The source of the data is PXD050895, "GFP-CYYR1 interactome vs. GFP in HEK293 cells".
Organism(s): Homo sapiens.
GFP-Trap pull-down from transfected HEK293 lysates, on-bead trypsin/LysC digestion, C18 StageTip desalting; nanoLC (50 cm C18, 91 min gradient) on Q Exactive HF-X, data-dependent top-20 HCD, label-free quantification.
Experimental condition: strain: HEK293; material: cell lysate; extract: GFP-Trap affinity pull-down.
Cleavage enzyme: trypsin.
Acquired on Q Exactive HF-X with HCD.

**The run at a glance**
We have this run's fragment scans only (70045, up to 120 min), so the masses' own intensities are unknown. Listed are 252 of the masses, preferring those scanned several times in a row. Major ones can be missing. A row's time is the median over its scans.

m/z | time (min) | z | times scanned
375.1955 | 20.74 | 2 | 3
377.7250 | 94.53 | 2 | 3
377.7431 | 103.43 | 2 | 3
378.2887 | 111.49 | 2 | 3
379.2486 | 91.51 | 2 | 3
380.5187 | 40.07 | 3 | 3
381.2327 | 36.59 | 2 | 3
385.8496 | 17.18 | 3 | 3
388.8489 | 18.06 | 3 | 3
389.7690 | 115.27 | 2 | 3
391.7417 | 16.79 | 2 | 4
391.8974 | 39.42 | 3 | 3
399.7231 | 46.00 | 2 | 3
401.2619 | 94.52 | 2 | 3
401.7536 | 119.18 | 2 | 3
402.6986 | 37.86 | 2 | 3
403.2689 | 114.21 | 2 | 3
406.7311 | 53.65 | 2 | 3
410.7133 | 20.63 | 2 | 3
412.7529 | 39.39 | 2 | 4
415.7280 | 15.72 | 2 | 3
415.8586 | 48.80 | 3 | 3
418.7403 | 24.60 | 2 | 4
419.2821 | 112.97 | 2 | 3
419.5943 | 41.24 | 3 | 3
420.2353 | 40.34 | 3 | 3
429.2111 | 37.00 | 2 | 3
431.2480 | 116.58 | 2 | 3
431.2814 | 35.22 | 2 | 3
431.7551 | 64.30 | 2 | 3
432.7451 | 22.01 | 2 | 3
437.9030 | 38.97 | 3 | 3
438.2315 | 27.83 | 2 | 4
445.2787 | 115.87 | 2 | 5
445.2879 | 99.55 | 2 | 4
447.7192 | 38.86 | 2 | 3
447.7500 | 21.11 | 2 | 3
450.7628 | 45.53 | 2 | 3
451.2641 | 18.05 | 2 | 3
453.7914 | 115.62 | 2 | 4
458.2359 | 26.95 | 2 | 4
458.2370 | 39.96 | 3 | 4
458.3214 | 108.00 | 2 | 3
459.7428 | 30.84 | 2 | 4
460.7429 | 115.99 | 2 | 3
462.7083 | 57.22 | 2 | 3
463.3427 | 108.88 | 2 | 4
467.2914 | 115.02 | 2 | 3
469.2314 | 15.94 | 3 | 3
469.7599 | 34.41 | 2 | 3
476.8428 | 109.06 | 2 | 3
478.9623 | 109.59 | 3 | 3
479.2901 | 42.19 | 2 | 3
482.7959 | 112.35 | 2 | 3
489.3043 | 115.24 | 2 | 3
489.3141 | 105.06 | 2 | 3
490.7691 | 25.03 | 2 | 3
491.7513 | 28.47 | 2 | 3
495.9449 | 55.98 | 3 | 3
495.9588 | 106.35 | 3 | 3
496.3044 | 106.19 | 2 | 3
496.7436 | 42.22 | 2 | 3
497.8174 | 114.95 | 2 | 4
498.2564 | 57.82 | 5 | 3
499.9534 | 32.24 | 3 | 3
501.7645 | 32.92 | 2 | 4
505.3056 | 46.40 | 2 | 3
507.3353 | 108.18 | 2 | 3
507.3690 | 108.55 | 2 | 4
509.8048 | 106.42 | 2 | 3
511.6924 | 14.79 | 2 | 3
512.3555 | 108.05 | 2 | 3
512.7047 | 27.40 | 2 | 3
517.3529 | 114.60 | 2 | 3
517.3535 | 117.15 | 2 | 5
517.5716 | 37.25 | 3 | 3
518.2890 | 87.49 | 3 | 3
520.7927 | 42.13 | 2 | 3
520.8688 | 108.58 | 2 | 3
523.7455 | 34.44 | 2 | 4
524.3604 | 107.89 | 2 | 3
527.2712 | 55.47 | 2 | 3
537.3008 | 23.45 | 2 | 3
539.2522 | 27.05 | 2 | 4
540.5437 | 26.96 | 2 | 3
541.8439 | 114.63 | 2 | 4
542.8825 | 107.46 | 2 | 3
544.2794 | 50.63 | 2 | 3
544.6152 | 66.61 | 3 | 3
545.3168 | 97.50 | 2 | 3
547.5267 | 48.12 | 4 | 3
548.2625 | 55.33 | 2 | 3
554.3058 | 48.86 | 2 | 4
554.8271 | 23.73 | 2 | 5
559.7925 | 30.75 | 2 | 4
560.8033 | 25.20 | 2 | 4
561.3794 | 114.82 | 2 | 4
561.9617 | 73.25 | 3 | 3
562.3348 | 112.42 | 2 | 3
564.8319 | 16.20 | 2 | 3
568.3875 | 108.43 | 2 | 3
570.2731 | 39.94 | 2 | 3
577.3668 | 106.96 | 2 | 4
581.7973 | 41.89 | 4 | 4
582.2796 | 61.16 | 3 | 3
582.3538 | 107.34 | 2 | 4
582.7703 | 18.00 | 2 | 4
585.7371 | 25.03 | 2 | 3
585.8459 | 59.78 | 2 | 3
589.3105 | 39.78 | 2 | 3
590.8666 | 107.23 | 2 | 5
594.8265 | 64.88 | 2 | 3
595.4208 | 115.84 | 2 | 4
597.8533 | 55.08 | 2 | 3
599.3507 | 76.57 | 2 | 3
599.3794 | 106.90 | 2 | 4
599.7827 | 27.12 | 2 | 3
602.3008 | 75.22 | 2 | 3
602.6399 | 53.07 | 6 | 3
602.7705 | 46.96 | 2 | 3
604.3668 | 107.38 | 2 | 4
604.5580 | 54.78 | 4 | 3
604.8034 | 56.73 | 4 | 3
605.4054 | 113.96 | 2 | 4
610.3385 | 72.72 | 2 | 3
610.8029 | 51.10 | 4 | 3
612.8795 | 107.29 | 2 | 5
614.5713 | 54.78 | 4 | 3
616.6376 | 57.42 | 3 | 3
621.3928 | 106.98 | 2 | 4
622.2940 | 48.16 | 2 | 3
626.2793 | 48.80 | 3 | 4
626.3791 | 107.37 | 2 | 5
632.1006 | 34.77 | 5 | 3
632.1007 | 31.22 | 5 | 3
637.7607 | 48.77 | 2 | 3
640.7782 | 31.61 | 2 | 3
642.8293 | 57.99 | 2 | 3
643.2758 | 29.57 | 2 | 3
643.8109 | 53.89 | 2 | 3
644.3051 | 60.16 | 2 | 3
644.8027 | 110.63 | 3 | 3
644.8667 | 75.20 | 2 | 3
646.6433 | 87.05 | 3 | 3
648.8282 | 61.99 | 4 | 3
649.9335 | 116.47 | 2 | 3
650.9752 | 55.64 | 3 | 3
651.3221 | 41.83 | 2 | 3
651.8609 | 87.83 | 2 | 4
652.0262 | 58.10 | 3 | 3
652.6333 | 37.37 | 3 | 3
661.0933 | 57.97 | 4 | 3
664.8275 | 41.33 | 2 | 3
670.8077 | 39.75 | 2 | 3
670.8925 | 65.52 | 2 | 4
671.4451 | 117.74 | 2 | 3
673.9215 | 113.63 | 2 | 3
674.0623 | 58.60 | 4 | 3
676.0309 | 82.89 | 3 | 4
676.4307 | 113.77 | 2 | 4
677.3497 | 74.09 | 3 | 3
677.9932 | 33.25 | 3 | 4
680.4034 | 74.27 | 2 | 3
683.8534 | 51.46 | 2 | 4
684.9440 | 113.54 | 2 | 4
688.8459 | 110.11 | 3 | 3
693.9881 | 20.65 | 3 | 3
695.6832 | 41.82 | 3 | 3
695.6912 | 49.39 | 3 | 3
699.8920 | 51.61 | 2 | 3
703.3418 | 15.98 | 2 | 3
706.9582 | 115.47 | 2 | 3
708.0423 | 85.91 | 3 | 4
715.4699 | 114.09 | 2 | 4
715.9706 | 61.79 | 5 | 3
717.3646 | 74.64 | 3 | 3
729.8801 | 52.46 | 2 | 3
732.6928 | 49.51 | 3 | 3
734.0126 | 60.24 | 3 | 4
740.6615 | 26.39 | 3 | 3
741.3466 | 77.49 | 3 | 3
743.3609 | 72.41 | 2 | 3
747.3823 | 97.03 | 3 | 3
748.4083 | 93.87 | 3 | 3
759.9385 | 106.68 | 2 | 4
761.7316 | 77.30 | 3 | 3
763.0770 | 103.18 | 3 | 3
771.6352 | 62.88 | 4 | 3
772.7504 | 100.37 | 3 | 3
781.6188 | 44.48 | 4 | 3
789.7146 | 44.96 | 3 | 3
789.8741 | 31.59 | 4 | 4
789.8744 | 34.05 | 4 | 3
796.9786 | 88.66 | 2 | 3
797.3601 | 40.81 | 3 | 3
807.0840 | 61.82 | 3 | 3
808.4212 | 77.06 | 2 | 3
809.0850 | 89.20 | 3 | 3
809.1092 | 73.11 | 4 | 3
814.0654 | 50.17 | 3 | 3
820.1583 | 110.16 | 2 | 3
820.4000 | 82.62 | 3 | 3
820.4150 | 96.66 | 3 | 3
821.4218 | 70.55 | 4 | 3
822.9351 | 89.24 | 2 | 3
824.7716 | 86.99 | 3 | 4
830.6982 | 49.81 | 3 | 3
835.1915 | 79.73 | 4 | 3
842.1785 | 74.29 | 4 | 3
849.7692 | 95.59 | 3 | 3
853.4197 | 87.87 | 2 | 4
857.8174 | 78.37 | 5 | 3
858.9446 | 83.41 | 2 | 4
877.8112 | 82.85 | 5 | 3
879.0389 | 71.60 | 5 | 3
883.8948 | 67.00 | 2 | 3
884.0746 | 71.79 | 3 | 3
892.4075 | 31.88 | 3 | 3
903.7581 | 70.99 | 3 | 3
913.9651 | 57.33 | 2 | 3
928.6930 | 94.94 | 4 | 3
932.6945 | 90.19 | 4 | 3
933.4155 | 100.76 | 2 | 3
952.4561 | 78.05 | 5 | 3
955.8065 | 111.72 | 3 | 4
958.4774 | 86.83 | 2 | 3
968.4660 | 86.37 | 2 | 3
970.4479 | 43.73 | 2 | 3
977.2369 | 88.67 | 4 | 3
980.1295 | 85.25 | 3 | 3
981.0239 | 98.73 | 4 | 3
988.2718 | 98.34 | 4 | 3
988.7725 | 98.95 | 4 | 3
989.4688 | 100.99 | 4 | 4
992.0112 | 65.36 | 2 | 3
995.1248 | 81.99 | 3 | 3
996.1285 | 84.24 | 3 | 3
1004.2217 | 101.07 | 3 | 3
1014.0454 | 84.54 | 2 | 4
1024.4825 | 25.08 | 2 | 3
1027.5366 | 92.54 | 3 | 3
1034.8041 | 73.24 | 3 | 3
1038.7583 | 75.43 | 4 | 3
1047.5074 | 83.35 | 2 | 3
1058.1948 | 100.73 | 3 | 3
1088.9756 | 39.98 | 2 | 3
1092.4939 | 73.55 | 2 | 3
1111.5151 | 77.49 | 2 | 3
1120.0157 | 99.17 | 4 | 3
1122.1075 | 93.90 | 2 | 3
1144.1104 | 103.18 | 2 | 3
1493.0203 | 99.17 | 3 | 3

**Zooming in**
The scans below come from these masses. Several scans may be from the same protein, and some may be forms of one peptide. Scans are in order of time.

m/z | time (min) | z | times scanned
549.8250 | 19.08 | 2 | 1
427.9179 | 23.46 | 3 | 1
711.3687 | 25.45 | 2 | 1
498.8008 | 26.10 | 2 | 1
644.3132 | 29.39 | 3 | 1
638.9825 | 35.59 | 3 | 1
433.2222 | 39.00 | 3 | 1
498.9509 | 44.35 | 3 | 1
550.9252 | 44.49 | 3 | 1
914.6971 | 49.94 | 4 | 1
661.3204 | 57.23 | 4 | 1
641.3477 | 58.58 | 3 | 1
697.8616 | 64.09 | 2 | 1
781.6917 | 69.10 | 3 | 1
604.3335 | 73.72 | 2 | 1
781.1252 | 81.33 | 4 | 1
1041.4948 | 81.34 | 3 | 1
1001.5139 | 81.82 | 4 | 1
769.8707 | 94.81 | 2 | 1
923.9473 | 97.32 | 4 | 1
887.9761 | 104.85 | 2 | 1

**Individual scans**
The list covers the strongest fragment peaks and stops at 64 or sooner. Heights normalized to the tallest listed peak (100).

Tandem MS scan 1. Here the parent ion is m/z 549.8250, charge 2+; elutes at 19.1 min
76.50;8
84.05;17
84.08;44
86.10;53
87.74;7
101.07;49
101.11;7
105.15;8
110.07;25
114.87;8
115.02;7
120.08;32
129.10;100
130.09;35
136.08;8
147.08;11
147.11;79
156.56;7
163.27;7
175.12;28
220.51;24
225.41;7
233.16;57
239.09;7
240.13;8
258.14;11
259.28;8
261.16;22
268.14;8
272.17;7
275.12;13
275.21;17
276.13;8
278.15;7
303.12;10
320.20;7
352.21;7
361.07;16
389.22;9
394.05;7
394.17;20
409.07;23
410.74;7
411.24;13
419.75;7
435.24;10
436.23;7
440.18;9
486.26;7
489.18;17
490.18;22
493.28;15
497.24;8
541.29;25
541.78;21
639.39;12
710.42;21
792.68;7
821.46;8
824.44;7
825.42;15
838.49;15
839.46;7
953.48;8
Peaks accounted for: [(147.11, "y1 +K"), (275.21, "y2 +K"), (639.39, "y5 +HQV"), (320.20, "y5^2"), (710.42, "y6 +A"), (838.49, "y7 +Q"), (419.75, "y7^2"), (493.28, "y8^2 +F"), (261.16, "b2 +LF"), (389.22, "b3 +Q"), (824.44, "b7"), (129.10, "y1-18"), (130.09, "y1-17"), (821.46, "y7-17"), (411.24, "y7-17^2"), (233.16, "a2"), (436.23, "AHQV internal"), (84.05, "imm Q-17"), (84.08, "imm K-17"), (86.10, "imm L/I"), (101.07, "imm Q"), (101.11, "imm K"), (110.07, "imm H"), (120.08, "imm F")]
Peptide call: LFQAHQVKK (confident)

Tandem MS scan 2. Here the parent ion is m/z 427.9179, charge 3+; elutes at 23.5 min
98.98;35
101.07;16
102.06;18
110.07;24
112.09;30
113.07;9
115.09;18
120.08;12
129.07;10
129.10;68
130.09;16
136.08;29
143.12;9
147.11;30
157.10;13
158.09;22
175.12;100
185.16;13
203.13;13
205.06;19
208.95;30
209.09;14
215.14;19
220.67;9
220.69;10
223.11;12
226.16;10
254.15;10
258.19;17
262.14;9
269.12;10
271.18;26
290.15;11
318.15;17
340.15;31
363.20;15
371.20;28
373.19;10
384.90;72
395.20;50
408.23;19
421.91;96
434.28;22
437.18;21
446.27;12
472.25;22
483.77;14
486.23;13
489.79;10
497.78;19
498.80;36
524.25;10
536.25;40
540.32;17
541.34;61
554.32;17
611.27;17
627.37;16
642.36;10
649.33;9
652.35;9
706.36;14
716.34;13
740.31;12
Peaks accounted for: [(175.12, "y1 +R"), (541.34, "y5"), (271.18, "y5^2"), (434.28, "y8^2 +AVR"), (498.80, "y9^2 +E"), (384.90, "y10^3 +R"), (486.23, "b4"), (371.20, "b6^2 +VR"), (497.78, "b9^2 +PGV"), (554.32, "b10^2 +L"), (158.09, "y1-17"), (489.79, "y9-18^2"), (269.12, "b2-17"), (102.06, "a1"), (421.91, "precursor-18^3"), (254.15, "PGV internal"), (112.09, "imm R-17")]
Peptide call: EREAVRPGVLR (confident)
Probably mixed in: M(+15.99)GLVM(+15.99)DR, 2+, precursor 427.20. Ions: b2 205.06, b3 318.15, y3 437.18, y4 536.25, y6 706.36

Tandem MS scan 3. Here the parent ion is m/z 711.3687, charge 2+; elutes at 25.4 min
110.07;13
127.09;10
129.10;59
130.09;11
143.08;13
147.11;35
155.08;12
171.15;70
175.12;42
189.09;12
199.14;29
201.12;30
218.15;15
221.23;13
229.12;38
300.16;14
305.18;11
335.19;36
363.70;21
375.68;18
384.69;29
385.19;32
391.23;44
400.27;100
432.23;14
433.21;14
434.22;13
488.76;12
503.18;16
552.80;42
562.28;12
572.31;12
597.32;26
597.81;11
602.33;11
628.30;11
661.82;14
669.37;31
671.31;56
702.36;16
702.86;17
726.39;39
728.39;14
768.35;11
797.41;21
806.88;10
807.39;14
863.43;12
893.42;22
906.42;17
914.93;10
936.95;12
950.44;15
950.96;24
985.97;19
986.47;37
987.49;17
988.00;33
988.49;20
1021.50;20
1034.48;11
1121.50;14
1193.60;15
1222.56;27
Peaks accounted for: [(147.11, "y1 +K"), (391.23, "y3 +PF"), (893.42, "y8"), (1193.60, "y11 +ATK"), (597.32, "y11^2"), (661.82, "y12^2 +E"), (229.12, "b2 +VE"), (300.16, "b3 +A"), (129.10, "y1-18"), (130.09, "y1-17"), (201.12, "a2"), (702.36, "precursor-18^2"), (702.86, "precursor-17^2")]
Peptide call: VEATKNETSAPFK (confident)

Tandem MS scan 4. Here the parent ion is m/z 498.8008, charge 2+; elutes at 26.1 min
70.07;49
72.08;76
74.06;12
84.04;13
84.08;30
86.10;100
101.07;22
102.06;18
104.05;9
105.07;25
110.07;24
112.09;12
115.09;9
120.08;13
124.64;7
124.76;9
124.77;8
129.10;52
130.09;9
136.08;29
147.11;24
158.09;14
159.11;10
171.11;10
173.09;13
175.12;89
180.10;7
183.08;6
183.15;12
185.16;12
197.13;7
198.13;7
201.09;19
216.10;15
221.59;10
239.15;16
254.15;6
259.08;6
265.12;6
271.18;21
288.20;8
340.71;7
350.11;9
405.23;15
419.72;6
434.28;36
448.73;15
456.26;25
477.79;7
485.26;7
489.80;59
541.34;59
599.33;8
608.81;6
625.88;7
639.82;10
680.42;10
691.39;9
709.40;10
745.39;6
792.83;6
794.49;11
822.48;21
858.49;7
Compared with scan 2, the neutral mass is about 285.14 Da lighter. Shared peaks include that scan's y1, y5, y5^2 and y8^2. Moved by the same mass: scan 2's b4 to 201.09 (b2 here).
Peaks accounted for: [(175.12, "y1 +R"), (288.20, "y2 +L"), (541.34, "y5 +PGV"), (271.18, "y5^2"), (434.28, "y8^2 +AVR"), (201.09, "b2 +EA"), (456.26, "b4 +VR"), (709.40, "b7 +PGV"), (822.48, "b8 +L"), (158.09, "y1-17"), (680.42, "y6-17"), (340.71, "y6-17^2"), (183.08, "b2-18"), (691.39, "b7-18"), (102.06, "a1"), (173.09, "a2"), (794.49, "a8"), (489.80, "precursor-18^2"), (171.11, "AV internal"), (254.15, "PGV internal"), (70.07, "imm P"), (72.08, "imm V"), (84.04, "imm E-18"), (86.10, "imm L/I"), (112.09, "imm R-17")]
Peptide call: EAVRPGVLR (confident)

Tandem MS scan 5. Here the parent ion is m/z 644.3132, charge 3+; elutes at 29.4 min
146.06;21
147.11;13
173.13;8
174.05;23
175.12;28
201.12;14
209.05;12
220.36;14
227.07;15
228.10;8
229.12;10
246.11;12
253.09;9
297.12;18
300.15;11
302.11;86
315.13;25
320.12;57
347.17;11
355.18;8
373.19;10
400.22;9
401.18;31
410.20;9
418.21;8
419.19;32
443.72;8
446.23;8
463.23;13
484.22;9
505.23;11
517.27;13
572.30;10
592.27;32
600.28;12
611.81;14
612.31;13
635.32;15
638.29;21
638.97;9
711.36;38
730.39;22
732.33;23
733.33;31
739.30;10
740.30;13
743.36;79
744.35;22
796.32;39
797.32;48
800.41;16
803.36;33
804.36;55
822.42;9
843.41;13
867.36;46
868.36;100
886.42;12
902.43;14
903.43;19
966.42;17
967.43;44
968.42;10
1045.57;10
Peaks accounted for: [(147.11, "y1 +K"), (886.42, "y8"), (443.72, "y8^2"), (638.29, "y11^2 +HDH"), (743.36, "y13^2 +PL"), (843.41, "y15^2 +SI"), (246.11, "b3 +SGT"), (446.23, "b5 +SI"), (600.28, "b12^2"), (822.42, "y8-64"), (711.36, "y13-64^2"), (228.10, "b3-18"), (315.13, "b4-18")]
Peptide call: SGTSIPLHDHPGMHGM(+15.99)LK (tentative); alternatively SGTSIPLHDHPGM(+15.99)HGMLK (doubtful)
The fragments leave the site open.

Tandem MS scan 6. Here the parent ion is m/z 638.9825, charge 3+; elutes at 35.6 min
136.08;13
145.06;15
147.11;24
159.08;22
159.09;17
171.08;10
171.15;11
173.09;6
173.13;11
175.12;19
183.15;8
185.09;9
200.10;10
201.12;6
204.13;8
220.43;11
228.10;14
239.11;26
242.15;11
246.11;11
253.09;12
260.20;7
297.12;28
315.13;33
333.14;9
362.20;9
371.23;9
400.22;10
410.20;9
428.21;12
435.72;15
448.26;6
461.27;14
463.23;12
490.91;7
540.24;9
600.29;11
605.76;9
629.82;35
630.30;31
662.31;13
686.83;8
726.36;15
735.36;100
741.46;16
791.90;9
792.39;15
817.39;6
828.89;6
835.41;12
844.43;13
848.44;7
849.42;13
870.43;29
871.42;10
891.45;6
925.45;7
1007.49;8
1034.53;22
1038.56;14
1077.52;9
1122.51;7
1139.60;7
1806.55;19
Peaks accounted for: [(147.11, "y1 +K"), (260.20, "y2 +L"), (448.26, "y4 +GM"), (870.43, "y8"), (435.72, "y8^2"), (1007.49, "y9 +H"), (1122.51, "y10 +D"), (630.30, "y11^2 +H"), (686.83, "y12^2 +L"), (735.36, "y13^2 +P"), (791.90, "y14^2 +I"), (835.41, "y15^2 +S"), (145.06, "b2 +SG"), (246.11, "b3 +T"), (333.14, "b4 +S"), (600.29, "b12^2"), (726.36, "y13-18^2"), (228.10, "b3-18"), (315.13, "b4-18"), (428.21, "b5-18"), (159.08, "GT internal"), (173.13, "SI-28 internal"), (201.12, "SI internal"), (253.09, "HD internal"), (463.23, "PLHD internal")]
Peptide call: SGTSIPLHDHPGMHGMLK (confident)

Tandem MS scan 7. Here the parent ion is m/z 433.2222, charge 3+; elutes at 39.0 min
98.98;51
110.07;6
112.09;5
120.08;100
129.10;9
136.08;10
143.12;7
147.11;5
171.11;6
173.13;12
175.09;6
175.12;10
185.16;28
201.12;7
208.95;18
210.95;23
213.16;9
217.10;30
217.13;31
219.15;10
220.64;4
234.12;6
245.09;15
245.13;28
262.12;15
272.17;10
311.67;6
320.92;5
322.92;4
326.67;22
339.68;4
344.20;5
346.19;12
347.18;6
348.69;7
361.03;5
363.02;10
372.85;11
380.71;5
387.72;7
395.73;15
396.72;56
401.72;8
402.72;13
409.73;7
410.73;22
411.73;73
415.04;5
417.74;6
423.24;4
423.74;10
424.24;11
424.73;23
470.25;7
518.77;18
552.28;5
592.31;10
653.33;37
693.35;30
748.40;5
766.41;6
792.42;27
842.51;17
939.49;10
Peaks accounted for: [(147.11, "y1 +K"), (592.31, "y5"), (693.35, "y6 +T"), (347.18, "y6^2"), (792.42, "y7 +V"), (939.49, "y8 +F"), (470.25, "y8^2"), (518.77, "y9^2 +P"), (346.19, "y9^3"), (262.12, "b2 +FN"), (129.10, "y1-18"), (245.09, "b2-17"), (234.12, "a2"), (344.20, "PFV internal"), (112.09, "imm R-17"), (120.08, "imm F")]
Peptide call: FNPFVTSDRSK (confident)

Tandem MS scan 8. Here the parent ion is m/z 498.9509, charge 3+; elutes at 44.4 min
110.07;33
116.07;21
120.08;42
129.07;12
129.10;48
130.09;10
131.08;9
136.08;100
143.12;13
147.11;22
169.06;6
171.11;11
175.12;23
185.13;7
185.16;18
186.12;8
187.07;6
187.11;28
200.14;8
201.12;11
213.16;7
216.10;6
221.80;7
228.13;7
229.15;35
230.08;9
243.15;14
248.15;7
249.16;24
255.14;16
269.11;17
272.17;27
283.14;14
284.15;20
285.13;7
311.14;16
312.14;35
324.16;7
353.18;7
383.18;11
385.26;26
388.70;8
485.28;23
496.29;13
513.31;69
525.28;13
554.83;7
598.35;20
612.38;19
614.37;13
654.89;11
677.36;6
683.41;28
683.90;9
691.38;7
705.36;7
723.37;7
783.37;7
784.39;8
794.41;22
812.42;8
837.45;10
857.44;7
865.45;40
Peaks accounted for: [(175.12, "y1 +R"), (272.17, "y2 +P"), (385.26, "y3 +L"), (513.31, "y4 +Q"), (612.38, "y5 +V"), (683.41, "y6 +A"), (554.83, "y10^2"), (598.35, "y11^2 +S"), (654.89, "y12^2 +L"), (187.07, "b2 +EG"), (812.42, "b8"), (255.14, "y2-17"), (496.29, "y4-17"), (169.06, "b2-18"), (525.28, "b5-18"), (723.37, "b7-18"), (794.41, "b8-18"), (865.45, "b9-18")]
Peptide call: EGLSRPTAAVQLPR (confident)

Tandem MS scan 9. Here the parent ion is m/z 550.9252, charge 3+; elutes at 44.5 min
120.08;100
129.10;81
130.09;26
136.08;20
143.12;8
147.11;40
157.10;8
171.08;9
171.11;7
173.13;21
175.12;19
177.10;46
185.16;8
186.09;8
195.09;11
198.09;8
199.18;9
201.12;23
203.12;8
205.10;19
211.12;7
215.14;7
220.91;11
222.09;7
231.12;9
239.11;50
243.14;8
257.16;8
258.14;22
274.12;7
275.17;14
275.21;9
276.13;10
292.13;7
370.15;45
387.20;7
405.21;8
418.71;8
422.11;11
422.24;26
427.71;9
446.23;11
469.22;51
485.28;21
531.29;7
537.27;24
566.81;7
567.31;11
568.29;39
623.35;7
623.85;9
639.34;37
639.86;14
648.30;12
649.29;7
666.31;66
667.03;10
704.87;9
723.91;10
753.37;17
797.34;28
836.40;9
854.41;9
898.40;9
Peaks accounted for: [(147.11, "y1 +K"), (275.17, "y2 +Q"), (422.24, "y3 +F"), (537.27, "y4 +D"), (666.31, "y5 +E"), (797.34, "y6 +M"), (898.40, "y7 +T"), (239.11, "b2 +TH"), (370.15, "b3 +M"), (469.22, "b4 +V"), (568.29, "b5 +V"), (753.37, "b7 +AN"), (427.71, "b8^2 +T"), (129.10, "y1-18"), (130.09, "y1-17"), (257.16, "y2-18"), (258.14, "y2-17"), (405.21, "y3-17"), (648.30, "y5-18"), (418.71, "b8-18^2"), (211.12, "a2"), (143.12, "VA-28 internal"), (171.11, "VA internal"), (186.09, "AN internal"), (203.12, "MV-28 internal"), (231.12, "MV internal"), (276.13, "FQ internal"), (120.08, "imm F")]
Peptide call: THMVVANTMEDFQK (confident)

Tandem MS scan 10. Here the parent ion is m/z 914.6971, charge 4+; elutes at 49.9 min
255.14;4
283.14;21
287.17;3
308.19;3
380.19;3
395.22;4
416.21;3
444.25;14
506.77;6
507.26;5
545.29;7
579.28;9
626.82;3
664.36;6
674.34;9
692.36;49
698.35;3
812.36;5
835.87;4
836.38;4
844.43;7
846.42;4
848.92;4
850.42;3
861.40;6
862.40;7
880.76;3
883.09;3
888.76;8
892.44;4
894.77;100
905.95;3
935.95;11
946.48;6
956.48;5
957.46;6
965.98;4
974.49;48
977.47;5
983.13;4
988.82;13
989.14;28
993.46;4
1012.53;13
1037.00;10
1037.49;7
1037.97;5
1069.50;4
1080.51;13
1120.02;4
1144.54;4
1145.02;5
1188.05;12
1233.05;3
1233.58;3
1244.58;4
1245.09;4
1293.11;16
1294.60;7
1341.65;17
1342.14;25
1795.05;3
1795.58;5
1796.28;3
Peaks accounted for: [(444.25, "y4"), (545.29, "y5 +T"), (674.34, "y6 +E"), (844.43, "y8 +GL"), (1012.53, "y10 +PA"), (506.77, "y10^2"), (848.92, "y16^2"), (892.44, "y17^2 +S"), (935.95, "y18^2 +S"), (993.46, "y19^2 +D"), (1037.00, "y20^2 +S"), (1080.51, "y21^2 +S"), (1144.54, "y22^2 +Q"), (1188.05, "y23^2 +S"), (1244.58, "y24^2 +L"), (1293.11, "y25^2 +P"), (862.40, "y25^3"), (1341.65, "y26^2 +P"), (894.77, "y26^3"), (988.82, "y29^3 +PGQ"), (287.17, "b3 +TGK"), (416.21, "b4 +E"), (579.28, "b5 +Y"), (692.36, "b6 +I"), (846.42, "b8 +PG"), (974.49, "b9 +Q"), (956.48, "b9-18"), (957.46, "b9-17"), (283.14, "PGQ internal"), (308.19, "PPL internal"), (380.19, "PGQP internal"), (989.14, "y29^3 M+1")]
Peptide call: TGKEYIPGQPPLSQSSDSSPTRNSEPAGLETPEAK (confident)

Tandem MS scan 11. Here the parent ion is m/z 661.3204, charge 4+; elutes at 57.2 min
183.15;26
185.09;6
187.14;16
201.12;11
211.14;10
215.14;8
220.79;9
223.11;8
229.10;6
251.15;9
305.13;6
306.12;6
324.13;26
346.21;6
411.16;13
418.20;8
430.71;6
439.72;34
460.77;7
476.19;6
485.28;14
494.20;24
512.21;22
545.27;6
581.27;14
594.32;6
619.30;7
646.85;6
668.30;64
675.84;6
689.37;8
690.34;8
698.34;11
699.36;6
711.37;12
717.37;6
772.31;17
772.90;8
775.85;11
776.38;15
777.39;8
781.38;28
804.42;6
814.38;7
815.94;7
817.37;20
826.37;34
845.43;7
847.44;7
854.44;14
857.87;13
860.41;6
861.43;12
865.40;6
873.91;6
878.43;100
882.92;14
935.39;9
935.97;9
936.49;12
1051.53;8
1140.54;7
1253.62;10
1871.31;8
Peaks accounted for: [(418.20, "y3 +QDR"), (581.27, "y4 +Y"), (668.30, "y5 +S"), (781.38, "y6 +L"), (878.43, "y7 +P"), (439.72, "y7^2"), (772.90, "y13^2"), (854.44, "y14^2 +Y"), (935.97, "y15^2 +Y"), (324.13, "b3 +DAH"), (411.16, "b4 +S"), (512.21, "b5 +T"), (305.13, "b6^2 +P"), (935.39, "b8 +YY"), (775.85, "b13^2"), (826.37, "b14^2 +T"), (882.92, "b15^2 +L"), (430.71, "y7-18^2"), (306.12, "b3-18"), (494.20, "b5-18"), (817.37, "b14-18^2"), (873.91, "b15-18^2"), (183.15, "LP-28 internal"), (187.14, "TL-28 internal"), (201.12, "LS internal"), (211.14, "LP internal"), (215.14, "TL internal"), (814.38, "PYYYAR internal")]
Peptide call: DAHSTPYYYARPQTLPLSYQDR (confident)

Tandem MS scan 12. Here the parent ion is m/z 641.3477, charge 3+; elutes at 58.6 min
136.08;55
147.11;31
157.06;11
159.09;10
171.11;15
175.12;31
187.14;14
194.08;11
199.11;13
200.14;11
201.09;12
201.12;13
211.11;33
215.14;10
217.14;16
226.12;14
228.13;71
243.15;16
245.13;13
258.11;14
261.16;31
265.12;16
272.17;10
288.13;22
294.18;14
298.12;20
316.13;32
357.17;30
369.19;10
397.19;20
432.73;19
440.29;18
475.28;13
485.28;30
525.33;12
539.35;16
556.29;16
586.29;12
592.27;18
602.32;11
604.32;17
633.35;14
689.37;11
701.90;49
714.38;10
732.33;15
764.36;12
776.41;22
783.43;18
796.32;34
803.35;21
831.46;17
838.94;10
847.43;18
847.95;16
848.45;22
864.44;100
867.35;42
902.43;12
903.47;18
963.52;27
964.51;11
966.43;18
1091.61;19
Peaks accounted for: [(147.11, "y1 +K"), (261.16, "y2 +N"), (475.28, "y4 +TL"), (604.32, "y5 +E"), (864.44, "y7 +PY"), (432.73, "y7^2"), (963.52, "y8 +V"), (1091.61, "y9 +K"), (701.90, "y12^2 +PTL"), (783.43, "y13^2 +Y"), (847.95, "y14^2 +E"), (228.13, "b2 +VQ"), (357.17, "b3 +E"), (243.15, "y2-18"), (847.43, "y7-17"), (838.94, "y14-18^2"), (903.47, "y15-17^2"), (211.11, "b2-17"), (200.14, "a2"), (171.11, "PT-28 internal"), (187.14, "TL-28 internal"), (199.11, "PT internal"), (215.14, "TL internal"), (258.11, "QE internal"), (440.29, "PTLK internal"), (539.35, "PTLKV internal"), (136.08, "imm Y"), (848.45, "y14^2 M+1")]
Peptide call: VQEYPTLKVPYETLNK (confident)

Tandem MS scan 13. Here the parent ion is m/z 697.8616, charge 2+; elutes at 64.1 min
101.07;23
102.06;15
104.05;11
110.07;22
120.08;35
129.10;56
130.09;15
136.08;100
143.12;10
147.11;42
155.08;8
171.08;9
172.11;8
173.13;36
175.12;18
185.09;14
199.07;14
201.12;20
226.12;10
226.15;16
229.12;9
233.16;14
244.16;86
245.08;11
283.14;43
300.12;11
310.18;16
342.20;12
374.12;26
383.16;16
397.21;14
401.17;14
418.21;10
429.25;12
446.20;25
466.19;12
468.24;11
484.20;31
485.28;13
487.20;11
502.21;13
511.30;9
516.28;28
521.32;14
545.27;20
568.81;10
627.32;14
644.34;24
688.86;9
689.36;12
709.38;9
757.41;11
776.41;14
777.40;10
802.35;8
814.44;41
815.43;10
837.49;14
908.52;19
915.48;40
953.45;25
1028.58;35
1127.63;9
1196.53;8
Peaks accounted for: [(147.11, "y1 +K"), (310.18, "y2 +Y"), (397.21, "y3 +S"), (468.24, "y4 +A"), (709.38, "y6 +QL"), (837.49, "y7 +K"), (908.52, "y8 +A"), (511.30, "y9^2 +L"), (568.81, "y10^2 +D"), (374.12, "b3 +(+42.01)-SED"), (487.20, "b4 +L"), (129.10, "y1-18"), (130.09, "y1-17"), (102.06, "a1"), (688.86, "precursor-18^2"), (101.07, "imm Q"), (136.08, "imm Y"), (689.36, "precursor-18^2 M+1")]
Peptide call: (+42.01)-SEDLAKQLASYK (confident)
Probably mixed in: ESTTTPGQYVLTGLQSGQPK, 3+, precursor 698.02. Ions: y2 244.16, y4 429.25, y5 516.28, y6 644.34, y7 757.41, b8 802.35, y8 814.44, y9 915.48

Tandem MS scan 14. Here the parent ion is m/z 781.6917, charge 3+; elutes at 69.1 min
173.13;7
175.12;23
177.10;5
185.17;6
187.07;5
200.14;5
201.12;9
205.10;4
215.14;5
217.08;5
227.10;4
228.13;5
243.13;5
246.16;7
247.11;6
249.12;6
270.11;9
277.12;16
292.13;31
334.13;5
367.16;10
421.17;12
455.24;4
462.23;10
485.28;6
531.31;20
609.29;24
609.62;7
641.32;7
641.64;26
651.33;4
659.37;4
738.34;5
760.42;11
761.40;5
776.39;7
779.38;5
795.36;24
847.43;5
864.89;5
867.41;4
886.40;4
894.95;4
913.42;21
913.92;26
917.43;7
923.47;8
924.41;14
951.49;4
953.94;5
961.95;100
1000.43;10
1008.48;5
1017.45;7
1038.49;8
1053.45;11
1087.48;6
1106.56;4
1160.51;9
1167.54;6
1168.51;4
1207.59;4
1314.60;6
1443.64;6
Peaks accounted for: [(175.12, "y1 +R"), (531.31, "y4 +PMK"), (659.37, "y5 +Q"), (760.42, "y6 +T"), (923.47, "y7 +Y"), (1038.49, "y8 +D"), (1167.54, "y9 +E"), (1314.60, "y10 +F"), (1443.64, "y11 +E"), (864.89, "y14^2 +GDI"), (913.42, "y15^2 +P"), (961.95, "y16^2 +P"), (292.13, "b3 +SGF"), (421.17, "b4 +E"), (1017.45, "y17-18^2"), (177.10, "GF-28 internal"), (205.10, "GF internal"), (215.14, "IE-28 internal"), (227.10, "EP internal"), (243.13, "IE internal"), (249.12, "FE-28 internal"), (270.11, "PGD internal"), (277.12, "FE internal"), (367.16, "PPGD internal"), (913.92, "y15^2 M+1")]
Peptide call: SGFEPPGDIEFEDYTQPMKR (confident)

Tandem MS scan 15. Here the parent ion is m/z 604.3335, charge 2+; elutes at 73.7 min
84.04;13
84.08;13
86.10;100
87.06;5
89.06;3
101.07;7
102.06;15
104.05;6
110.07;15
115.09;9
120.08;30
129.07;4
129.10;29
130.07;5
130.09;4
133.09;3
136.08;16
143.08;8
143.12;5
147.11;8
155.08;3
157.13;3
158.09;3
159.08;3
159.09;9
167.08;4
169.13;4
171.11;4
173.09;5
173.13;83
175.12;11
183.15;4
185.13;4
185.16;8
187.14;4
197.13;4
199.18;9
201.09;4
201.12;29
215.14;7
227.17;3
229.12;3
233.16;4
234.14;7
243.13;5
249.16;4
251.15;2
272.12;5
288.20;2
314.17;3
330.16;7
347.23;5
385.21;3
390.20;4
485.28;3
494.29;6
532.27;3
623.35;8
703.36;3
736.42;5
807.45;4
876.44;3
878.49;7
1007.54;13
Peaks accounted for: [(147.11, "y1 +K"), (234.14, "y2 +S"), (347.23, "y3 +I"), (494.29, "y4 +F"), (736.42, "y6 +IE"), (807.45, "y7 +A"), (878.49, "y8 +A"), (1007.54, "y9 +E"), (201.12, "b2 +SI"), (330.16, "b3 +E"), (129.10, "y1-18"), (130.09, "y1-17"), (173.13, "a2"), (115.09, "AA-28 internal"), (143.08, "AA internal"), (157.13, "AI-28 internal"), (173.09, "EA-28 internal"), (185.13, "AI internal"), (201.09, "EA internal"), (215.14, "IE-28 internal"), (243.13, "IE internal"), (272.12, "EAA internal"), (314.17, "IEA internal"), (385.21, "IEAA internal"), (390.20, "IEF internal"), (84.04, "imm E-18"), (84.08, "imm K-17"), (86.10, "imm L/I"), (102.06, "imm E"), (120.08, "imm F")]
Peptide call: SIEAAIEFISK (confident)

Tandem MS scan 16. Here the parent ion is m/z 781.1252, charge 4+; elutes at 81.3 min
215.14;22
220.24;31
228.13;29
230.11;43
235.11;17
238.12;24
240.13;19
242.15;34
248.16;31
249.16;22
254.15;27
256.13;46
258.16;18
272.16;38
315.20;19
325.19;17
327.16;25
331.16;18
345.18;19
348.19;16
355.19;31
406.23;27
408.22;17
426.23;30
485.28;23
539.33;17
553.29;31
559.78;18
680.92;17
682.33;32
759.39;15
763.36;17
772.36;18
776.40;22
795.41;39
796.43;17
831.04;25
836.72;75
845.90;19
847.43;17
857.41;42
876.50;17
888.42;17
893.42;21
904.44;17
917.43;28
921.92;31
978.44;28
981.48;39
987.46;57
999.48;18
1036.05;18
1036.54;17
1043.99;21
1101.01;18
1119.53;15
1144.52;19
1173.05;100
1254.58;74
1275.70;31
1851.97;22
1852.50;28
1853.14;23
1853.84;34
Peaks accounted for: [(248.16, "y2 +TK"), (406.23, "y4 +SA"), (553.29, "y5 +F"), (682.33, "y6 +E"), (795.41, "y7 +L"), (981.48, "y8 +W"), (559.78, "y9^2 +H"), (857.41, "y14^2"), (921.92, "y15^2 +E"), (987.46, "y16^2 +M"), (1043.99, "y17^2 +L"), (1101.01, "y18^2 +N"), (1144.52, "y19^2 +S"), (763.36, "y19^3"), (1173.05, "y20^2 +G"), (1254.58, "y21^2 +Y"), (836.72, "y21^3"), (893.42, "y23^3 +GL"), (272.16, "b3 +VAT"), (888.42, "b17^2"), (978.44, "y16-18^2"), (254.15, "b3-18"), (355.19, "b4-18"), (426.23, "b5-18"), (759.39, "b8-18"), (228.13, "NL internal"), (230.11, "TAG internal"), (235.11, "FS internal"), (242.15, "AGL internal"), (331.16, "TTAG internal"), (345.18, "ATTA internal")]
Peptide call: VATTAGLYGSNLMEHTEIDHWLEFSATK (confident)

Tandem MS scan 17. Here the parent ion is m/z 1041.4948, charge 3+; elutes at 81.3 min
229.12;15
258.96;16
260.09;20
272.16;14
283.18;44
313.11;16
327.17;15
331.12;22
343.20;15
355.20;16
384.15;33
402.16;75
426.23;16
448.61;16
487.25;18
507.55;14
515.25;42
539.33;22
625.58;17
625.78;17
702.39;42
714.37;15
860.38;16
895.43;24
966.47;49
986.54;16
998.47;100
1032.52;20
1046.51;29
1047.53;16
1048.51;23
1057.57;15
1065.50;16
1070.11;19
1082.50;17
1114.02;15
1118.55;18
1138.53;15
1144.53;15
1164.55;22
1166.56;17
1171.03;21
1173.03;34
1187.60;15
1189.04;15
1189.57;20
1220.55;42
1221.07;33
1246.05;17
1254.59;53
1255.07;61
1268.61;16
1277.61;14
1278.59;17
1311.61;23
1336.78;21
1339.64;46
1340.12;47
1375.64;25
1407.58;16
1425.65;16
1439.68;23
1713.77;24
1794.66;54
Peaks accounted for: [(1118.55, "y9"), (1255.07, "y21^2"), (1311.61, "y22^2 +L"), (1340.12, "y23^2 +G"), (1375.64, "y24^2 +A"), (272.16, "b3 +VAT"), (1164.55, "b21^2"), (1221.07, "b22^2 +L"), (1246.05, "y21-18^2"), (355.20, "b4-18"), (426.23, "b5-18")]
Peptide call: VATTAGLYGSN(+0.98)LMEHTEIDHWLEFSATK (tentative)

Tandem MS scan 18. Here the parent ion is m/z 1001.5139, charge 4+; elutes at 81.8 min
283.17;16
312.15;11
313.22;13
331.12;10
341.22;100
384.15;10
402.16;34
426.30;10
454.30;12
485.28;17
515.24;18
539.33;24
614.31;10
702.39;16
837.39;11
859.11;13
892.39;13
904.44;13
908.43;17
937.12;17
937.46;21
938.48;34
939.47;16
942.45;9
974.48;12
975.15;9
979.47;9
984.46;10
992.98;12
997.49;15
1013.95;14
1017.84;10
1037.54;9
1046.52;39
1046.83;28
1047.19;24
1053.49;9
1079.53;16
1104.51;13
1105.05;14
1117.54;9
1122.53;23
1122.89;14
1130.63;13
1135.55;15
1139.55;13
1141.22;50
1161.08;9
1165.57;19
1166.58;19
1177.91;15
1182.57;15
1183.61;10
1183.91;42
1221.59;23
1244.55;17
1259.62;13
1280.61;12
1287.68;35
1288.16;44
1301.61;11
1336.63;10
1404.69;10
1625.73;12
Peaks accounted for: [(938.48, "y9"), (1037.54, "y10 +V"), (1280.61, "y12 +EN"), (1625.73, "y15 +SEE"), (892.39, "y17^2 +SA"), (1221.59, "y23^2"), (904.44, "y25^3 +LR"), (1404.69, "y26^2 +P"), (974.48, "y27^3 +L"), (1046.52, "y29^3 +SE"), (1079.53, "y30^3 +V"), (1141.22, "y32^3 +GQ"), (1183.91, "y33^3 +Q"), (341.22, "b3 +LNL"), (454.30, "b4 +L"), (313.22, "a3"), (426.30, "a4")]
Peptide call: LNLLQGQVSELPLRSLEETVSASEEENVGHQQAGNVK (fairly confident)

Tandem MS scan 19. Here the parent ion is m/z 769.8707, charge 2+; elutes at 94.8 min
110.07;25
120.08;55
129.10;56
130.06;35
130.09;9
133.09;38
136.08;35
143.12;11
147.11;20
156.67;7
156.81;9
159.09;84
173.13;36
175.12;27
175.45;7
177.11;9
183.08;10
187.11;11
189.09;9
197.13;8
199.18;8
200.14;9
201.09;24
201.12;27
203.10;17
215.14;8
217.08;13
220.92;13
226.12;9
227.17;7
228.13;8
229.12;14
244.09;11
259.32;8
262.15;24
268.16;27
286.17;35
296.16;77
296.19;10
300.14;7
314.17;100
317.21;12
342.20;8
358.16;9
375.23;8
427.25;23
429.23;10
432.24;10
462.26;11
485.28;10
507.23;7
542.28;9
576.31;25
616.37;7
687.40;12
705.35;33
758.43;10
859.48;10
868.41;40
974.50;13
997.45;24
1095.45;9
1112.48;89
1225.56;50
Peaks accounted for: [(175.12, "y1 +R"), (262.15, "y2 +S"), (375.23, "y3 +L"), (462.26, "y4 +S"), (576.31, "y5 +N"), (705.35, "y6 +E"), (868.41, "y7 +Y"), (997.45, "y8 +E"), (1112.48, "y9 +D"), (1225.56, "y10 +L"), (201.09, "b2 +(+42.01)-AS"), (314.17, "b3 +I"), (427.25, "b4 +L"), (542.28, "b5 +D"), (1095.45, "y9-17"), (183.08, "b2-18"), (296.16, "b3-18"), (286.17, "a3"), (173.13, "SI-28 internal"), (199.18, "IL-28 internal"), (201.12, "SI internal"), (227.17, "IL internal"), (229.12, "LD internal"), (244.09, "EN internal"), (342.20, "ILD internal"), (358.16, "LDE internal"), (429.23, "SILD internal"), (136.08, "imm Y")]
Peptide call: (+42.01)-ASILDEYENSLSR (confident)

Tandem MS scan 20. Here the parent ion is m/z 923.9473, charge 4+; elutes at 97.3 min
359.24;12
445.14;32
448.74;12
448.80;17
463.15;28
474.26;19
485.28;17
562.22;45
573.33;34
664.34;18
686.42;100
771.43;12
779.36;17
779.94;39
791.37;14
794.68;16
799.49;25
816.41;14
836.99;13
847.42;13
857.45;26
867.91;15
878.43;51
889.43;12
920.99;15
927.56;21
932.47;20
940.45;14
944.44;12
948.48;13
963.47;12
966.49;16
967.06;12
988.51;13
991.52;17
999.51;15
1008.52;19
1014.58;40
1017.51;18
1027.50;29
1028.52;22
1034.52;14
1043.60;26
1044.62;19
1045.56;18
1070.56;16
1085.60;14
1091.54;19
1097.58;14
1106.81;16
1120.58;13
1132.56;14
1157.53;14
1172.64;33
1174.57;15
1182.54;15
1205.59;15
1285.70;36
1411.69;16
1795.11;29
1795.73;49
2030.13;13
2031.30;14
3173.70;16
Peaks accounted for: [(359.24, "y3 +LAR"), (474.26, "y4 +D"), (573.33, "y5 +V"), (686.42, "y6 +I"), (799.49, "y7 +I"), (927.56, "y8 +Q"), (1014.58, "y9 +S"), (889.43, "b8"), (1132.56, "y21-17^2")]
Peptide call: AFISNLNEMNDYAGQHEVISENMASQIIVDLAR (fairly confident)

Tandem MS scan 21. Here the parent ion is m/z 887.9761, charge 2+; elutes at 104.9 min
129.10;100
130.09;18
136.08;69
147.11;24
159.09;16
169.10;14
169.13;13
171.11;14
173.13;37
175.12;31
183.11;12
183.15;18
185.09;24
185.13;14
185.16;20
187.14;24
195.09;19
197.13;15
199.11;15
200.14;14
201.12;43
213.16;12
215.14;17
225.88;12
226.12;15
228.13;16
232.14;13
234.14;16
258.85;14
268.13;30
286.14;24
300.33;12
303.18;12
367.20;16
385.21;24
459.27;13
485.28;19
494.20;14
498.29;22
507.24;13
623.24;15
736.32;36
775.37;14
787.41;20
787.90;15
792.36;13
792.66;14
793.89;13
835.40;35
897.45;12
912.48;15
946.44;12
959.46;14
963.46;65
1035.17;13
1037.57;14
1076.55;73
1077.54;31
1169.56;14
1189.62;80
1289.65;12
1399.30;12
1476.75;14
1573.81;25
Peaks accounted for: [(175.12, "y1 +R"), (494.20, "y4 +DTC"), (623.24, "y5 +E"), (736.32, "y6 +L"), (835.40, "y7 +V"), (963.46, "y8 +Q"), (1076.55, "y9 +L"), (1189.62, "y10 +L"), (1476.75, "y13 +STV"), (1573.81, "y14 +P"), (787.41, "y14^2"), (201.12, "b2 +VT"), (385.21, "b4 +PS"), (183.11, "b2-18"), (367.20, "b4-18"), (173.13, "a2"), (268.13, "TPS-18 internal"), (286.14, "TPS internal"), (498.29, "PSTVL internal")]
Peptide call: VTPSTVLLQVLEDTCR with an M+1 precursor (confident)

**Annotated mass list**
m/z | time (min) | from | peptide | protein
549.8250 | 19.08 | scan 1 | LFQAHQVKK | MRNIP
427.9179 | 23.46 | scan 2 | EREAVRPGVLR | ADO
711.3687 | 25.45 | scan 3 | VEATKNETSAPFK | EPRS1
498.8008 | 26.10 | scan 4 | EAVRPGVLR | ADO
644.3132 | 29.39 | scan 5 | SGTSIPLHDHPGMHGM(+15.99)LK (site uncertain) | ADO
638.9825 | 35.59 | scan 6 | SGTSIPLHDHPGMHGMLK | ADO
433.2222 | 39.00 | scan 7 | FNPFVTSDRSK | RPL26 (or a close relative)
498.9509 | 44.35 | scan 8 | EGLSRPTAAVQLPR | MRNIP
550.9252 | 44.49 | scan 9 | THMVVANTMEDFQK | EPRS1
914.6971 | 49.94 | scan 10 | TGKEYIPGQPPLSQSSDSSPTRNSEPAGLETPEAK | EPRS1
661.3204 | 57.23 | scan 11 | DAHSTPYYYARPQTLPLSYQDR | TUBGCP3
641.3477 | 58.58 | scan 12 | VQEYPTLKVPYETLNK | MAEA
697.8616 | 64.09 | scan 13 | (+42.01)-SEDLAKQLASYK | SMNDC1
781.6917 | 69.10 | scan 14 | SGFEPPGDIEFEDYTQPMKR | FNBP1
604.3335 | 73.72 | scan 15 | SIEAAIEFISK | LATS1
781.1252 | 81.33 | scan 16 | VATTAGLYGSNLMEHTEIDHWLEFSATK | EPRS1
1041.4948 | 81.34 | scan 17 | VATTAGLYGSN(+0.98)LMEHTEIDHWLEFSATK (only a guess) | EPRS1, if the peptide is right
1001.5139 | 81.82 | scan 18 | LNLLQGQVSELPLRSLEETVSASEEENVGHQQAGNVK | MRNIP
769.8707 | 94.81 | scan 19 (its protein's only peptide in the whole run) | (+42.01)-ASILDEYENSLSR | VPS18 (rests on one peptide)
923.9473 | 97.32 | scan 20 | AFISNLNEMNDYAGQHEVISENMASQIIVDLAR | FNBP1
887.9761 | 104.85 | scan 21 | VTPSTVLLQVLEDTCR with an M+1 precursor | ASPSCR1

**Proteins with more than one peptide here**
- Scans 1, 8 and 18: 3 peptides of MRN complex-interacting protein (MRNIP, Q6NTE8). These scans cover residues 17-25, 59-95 and 274-287 of its 343 residues.
- Scans 2, 4, 5 and 6: 3 peptides of 2-aminoethanethiol dioxygenase (ADO, Q96SZ5). These scans cover residues 105-122 and 161-171 of its 270 residues.
- Scans 3, 9, 10 and 16: 4 peptides of Bifunctional glutamate/proline--tRNA ligase (EPRS1, P07814). These scans cover residues 61-88, 721-733, 868-902 and 1422-1435 of its 1512 residues. Scan 17 may belong here too.
- Scans 14 and 20: 2 peptides of Formin-binding protein 1 (FNBP1, Q96RU3). These scans cover residues 72-104 and 274-293 of its 617 residues.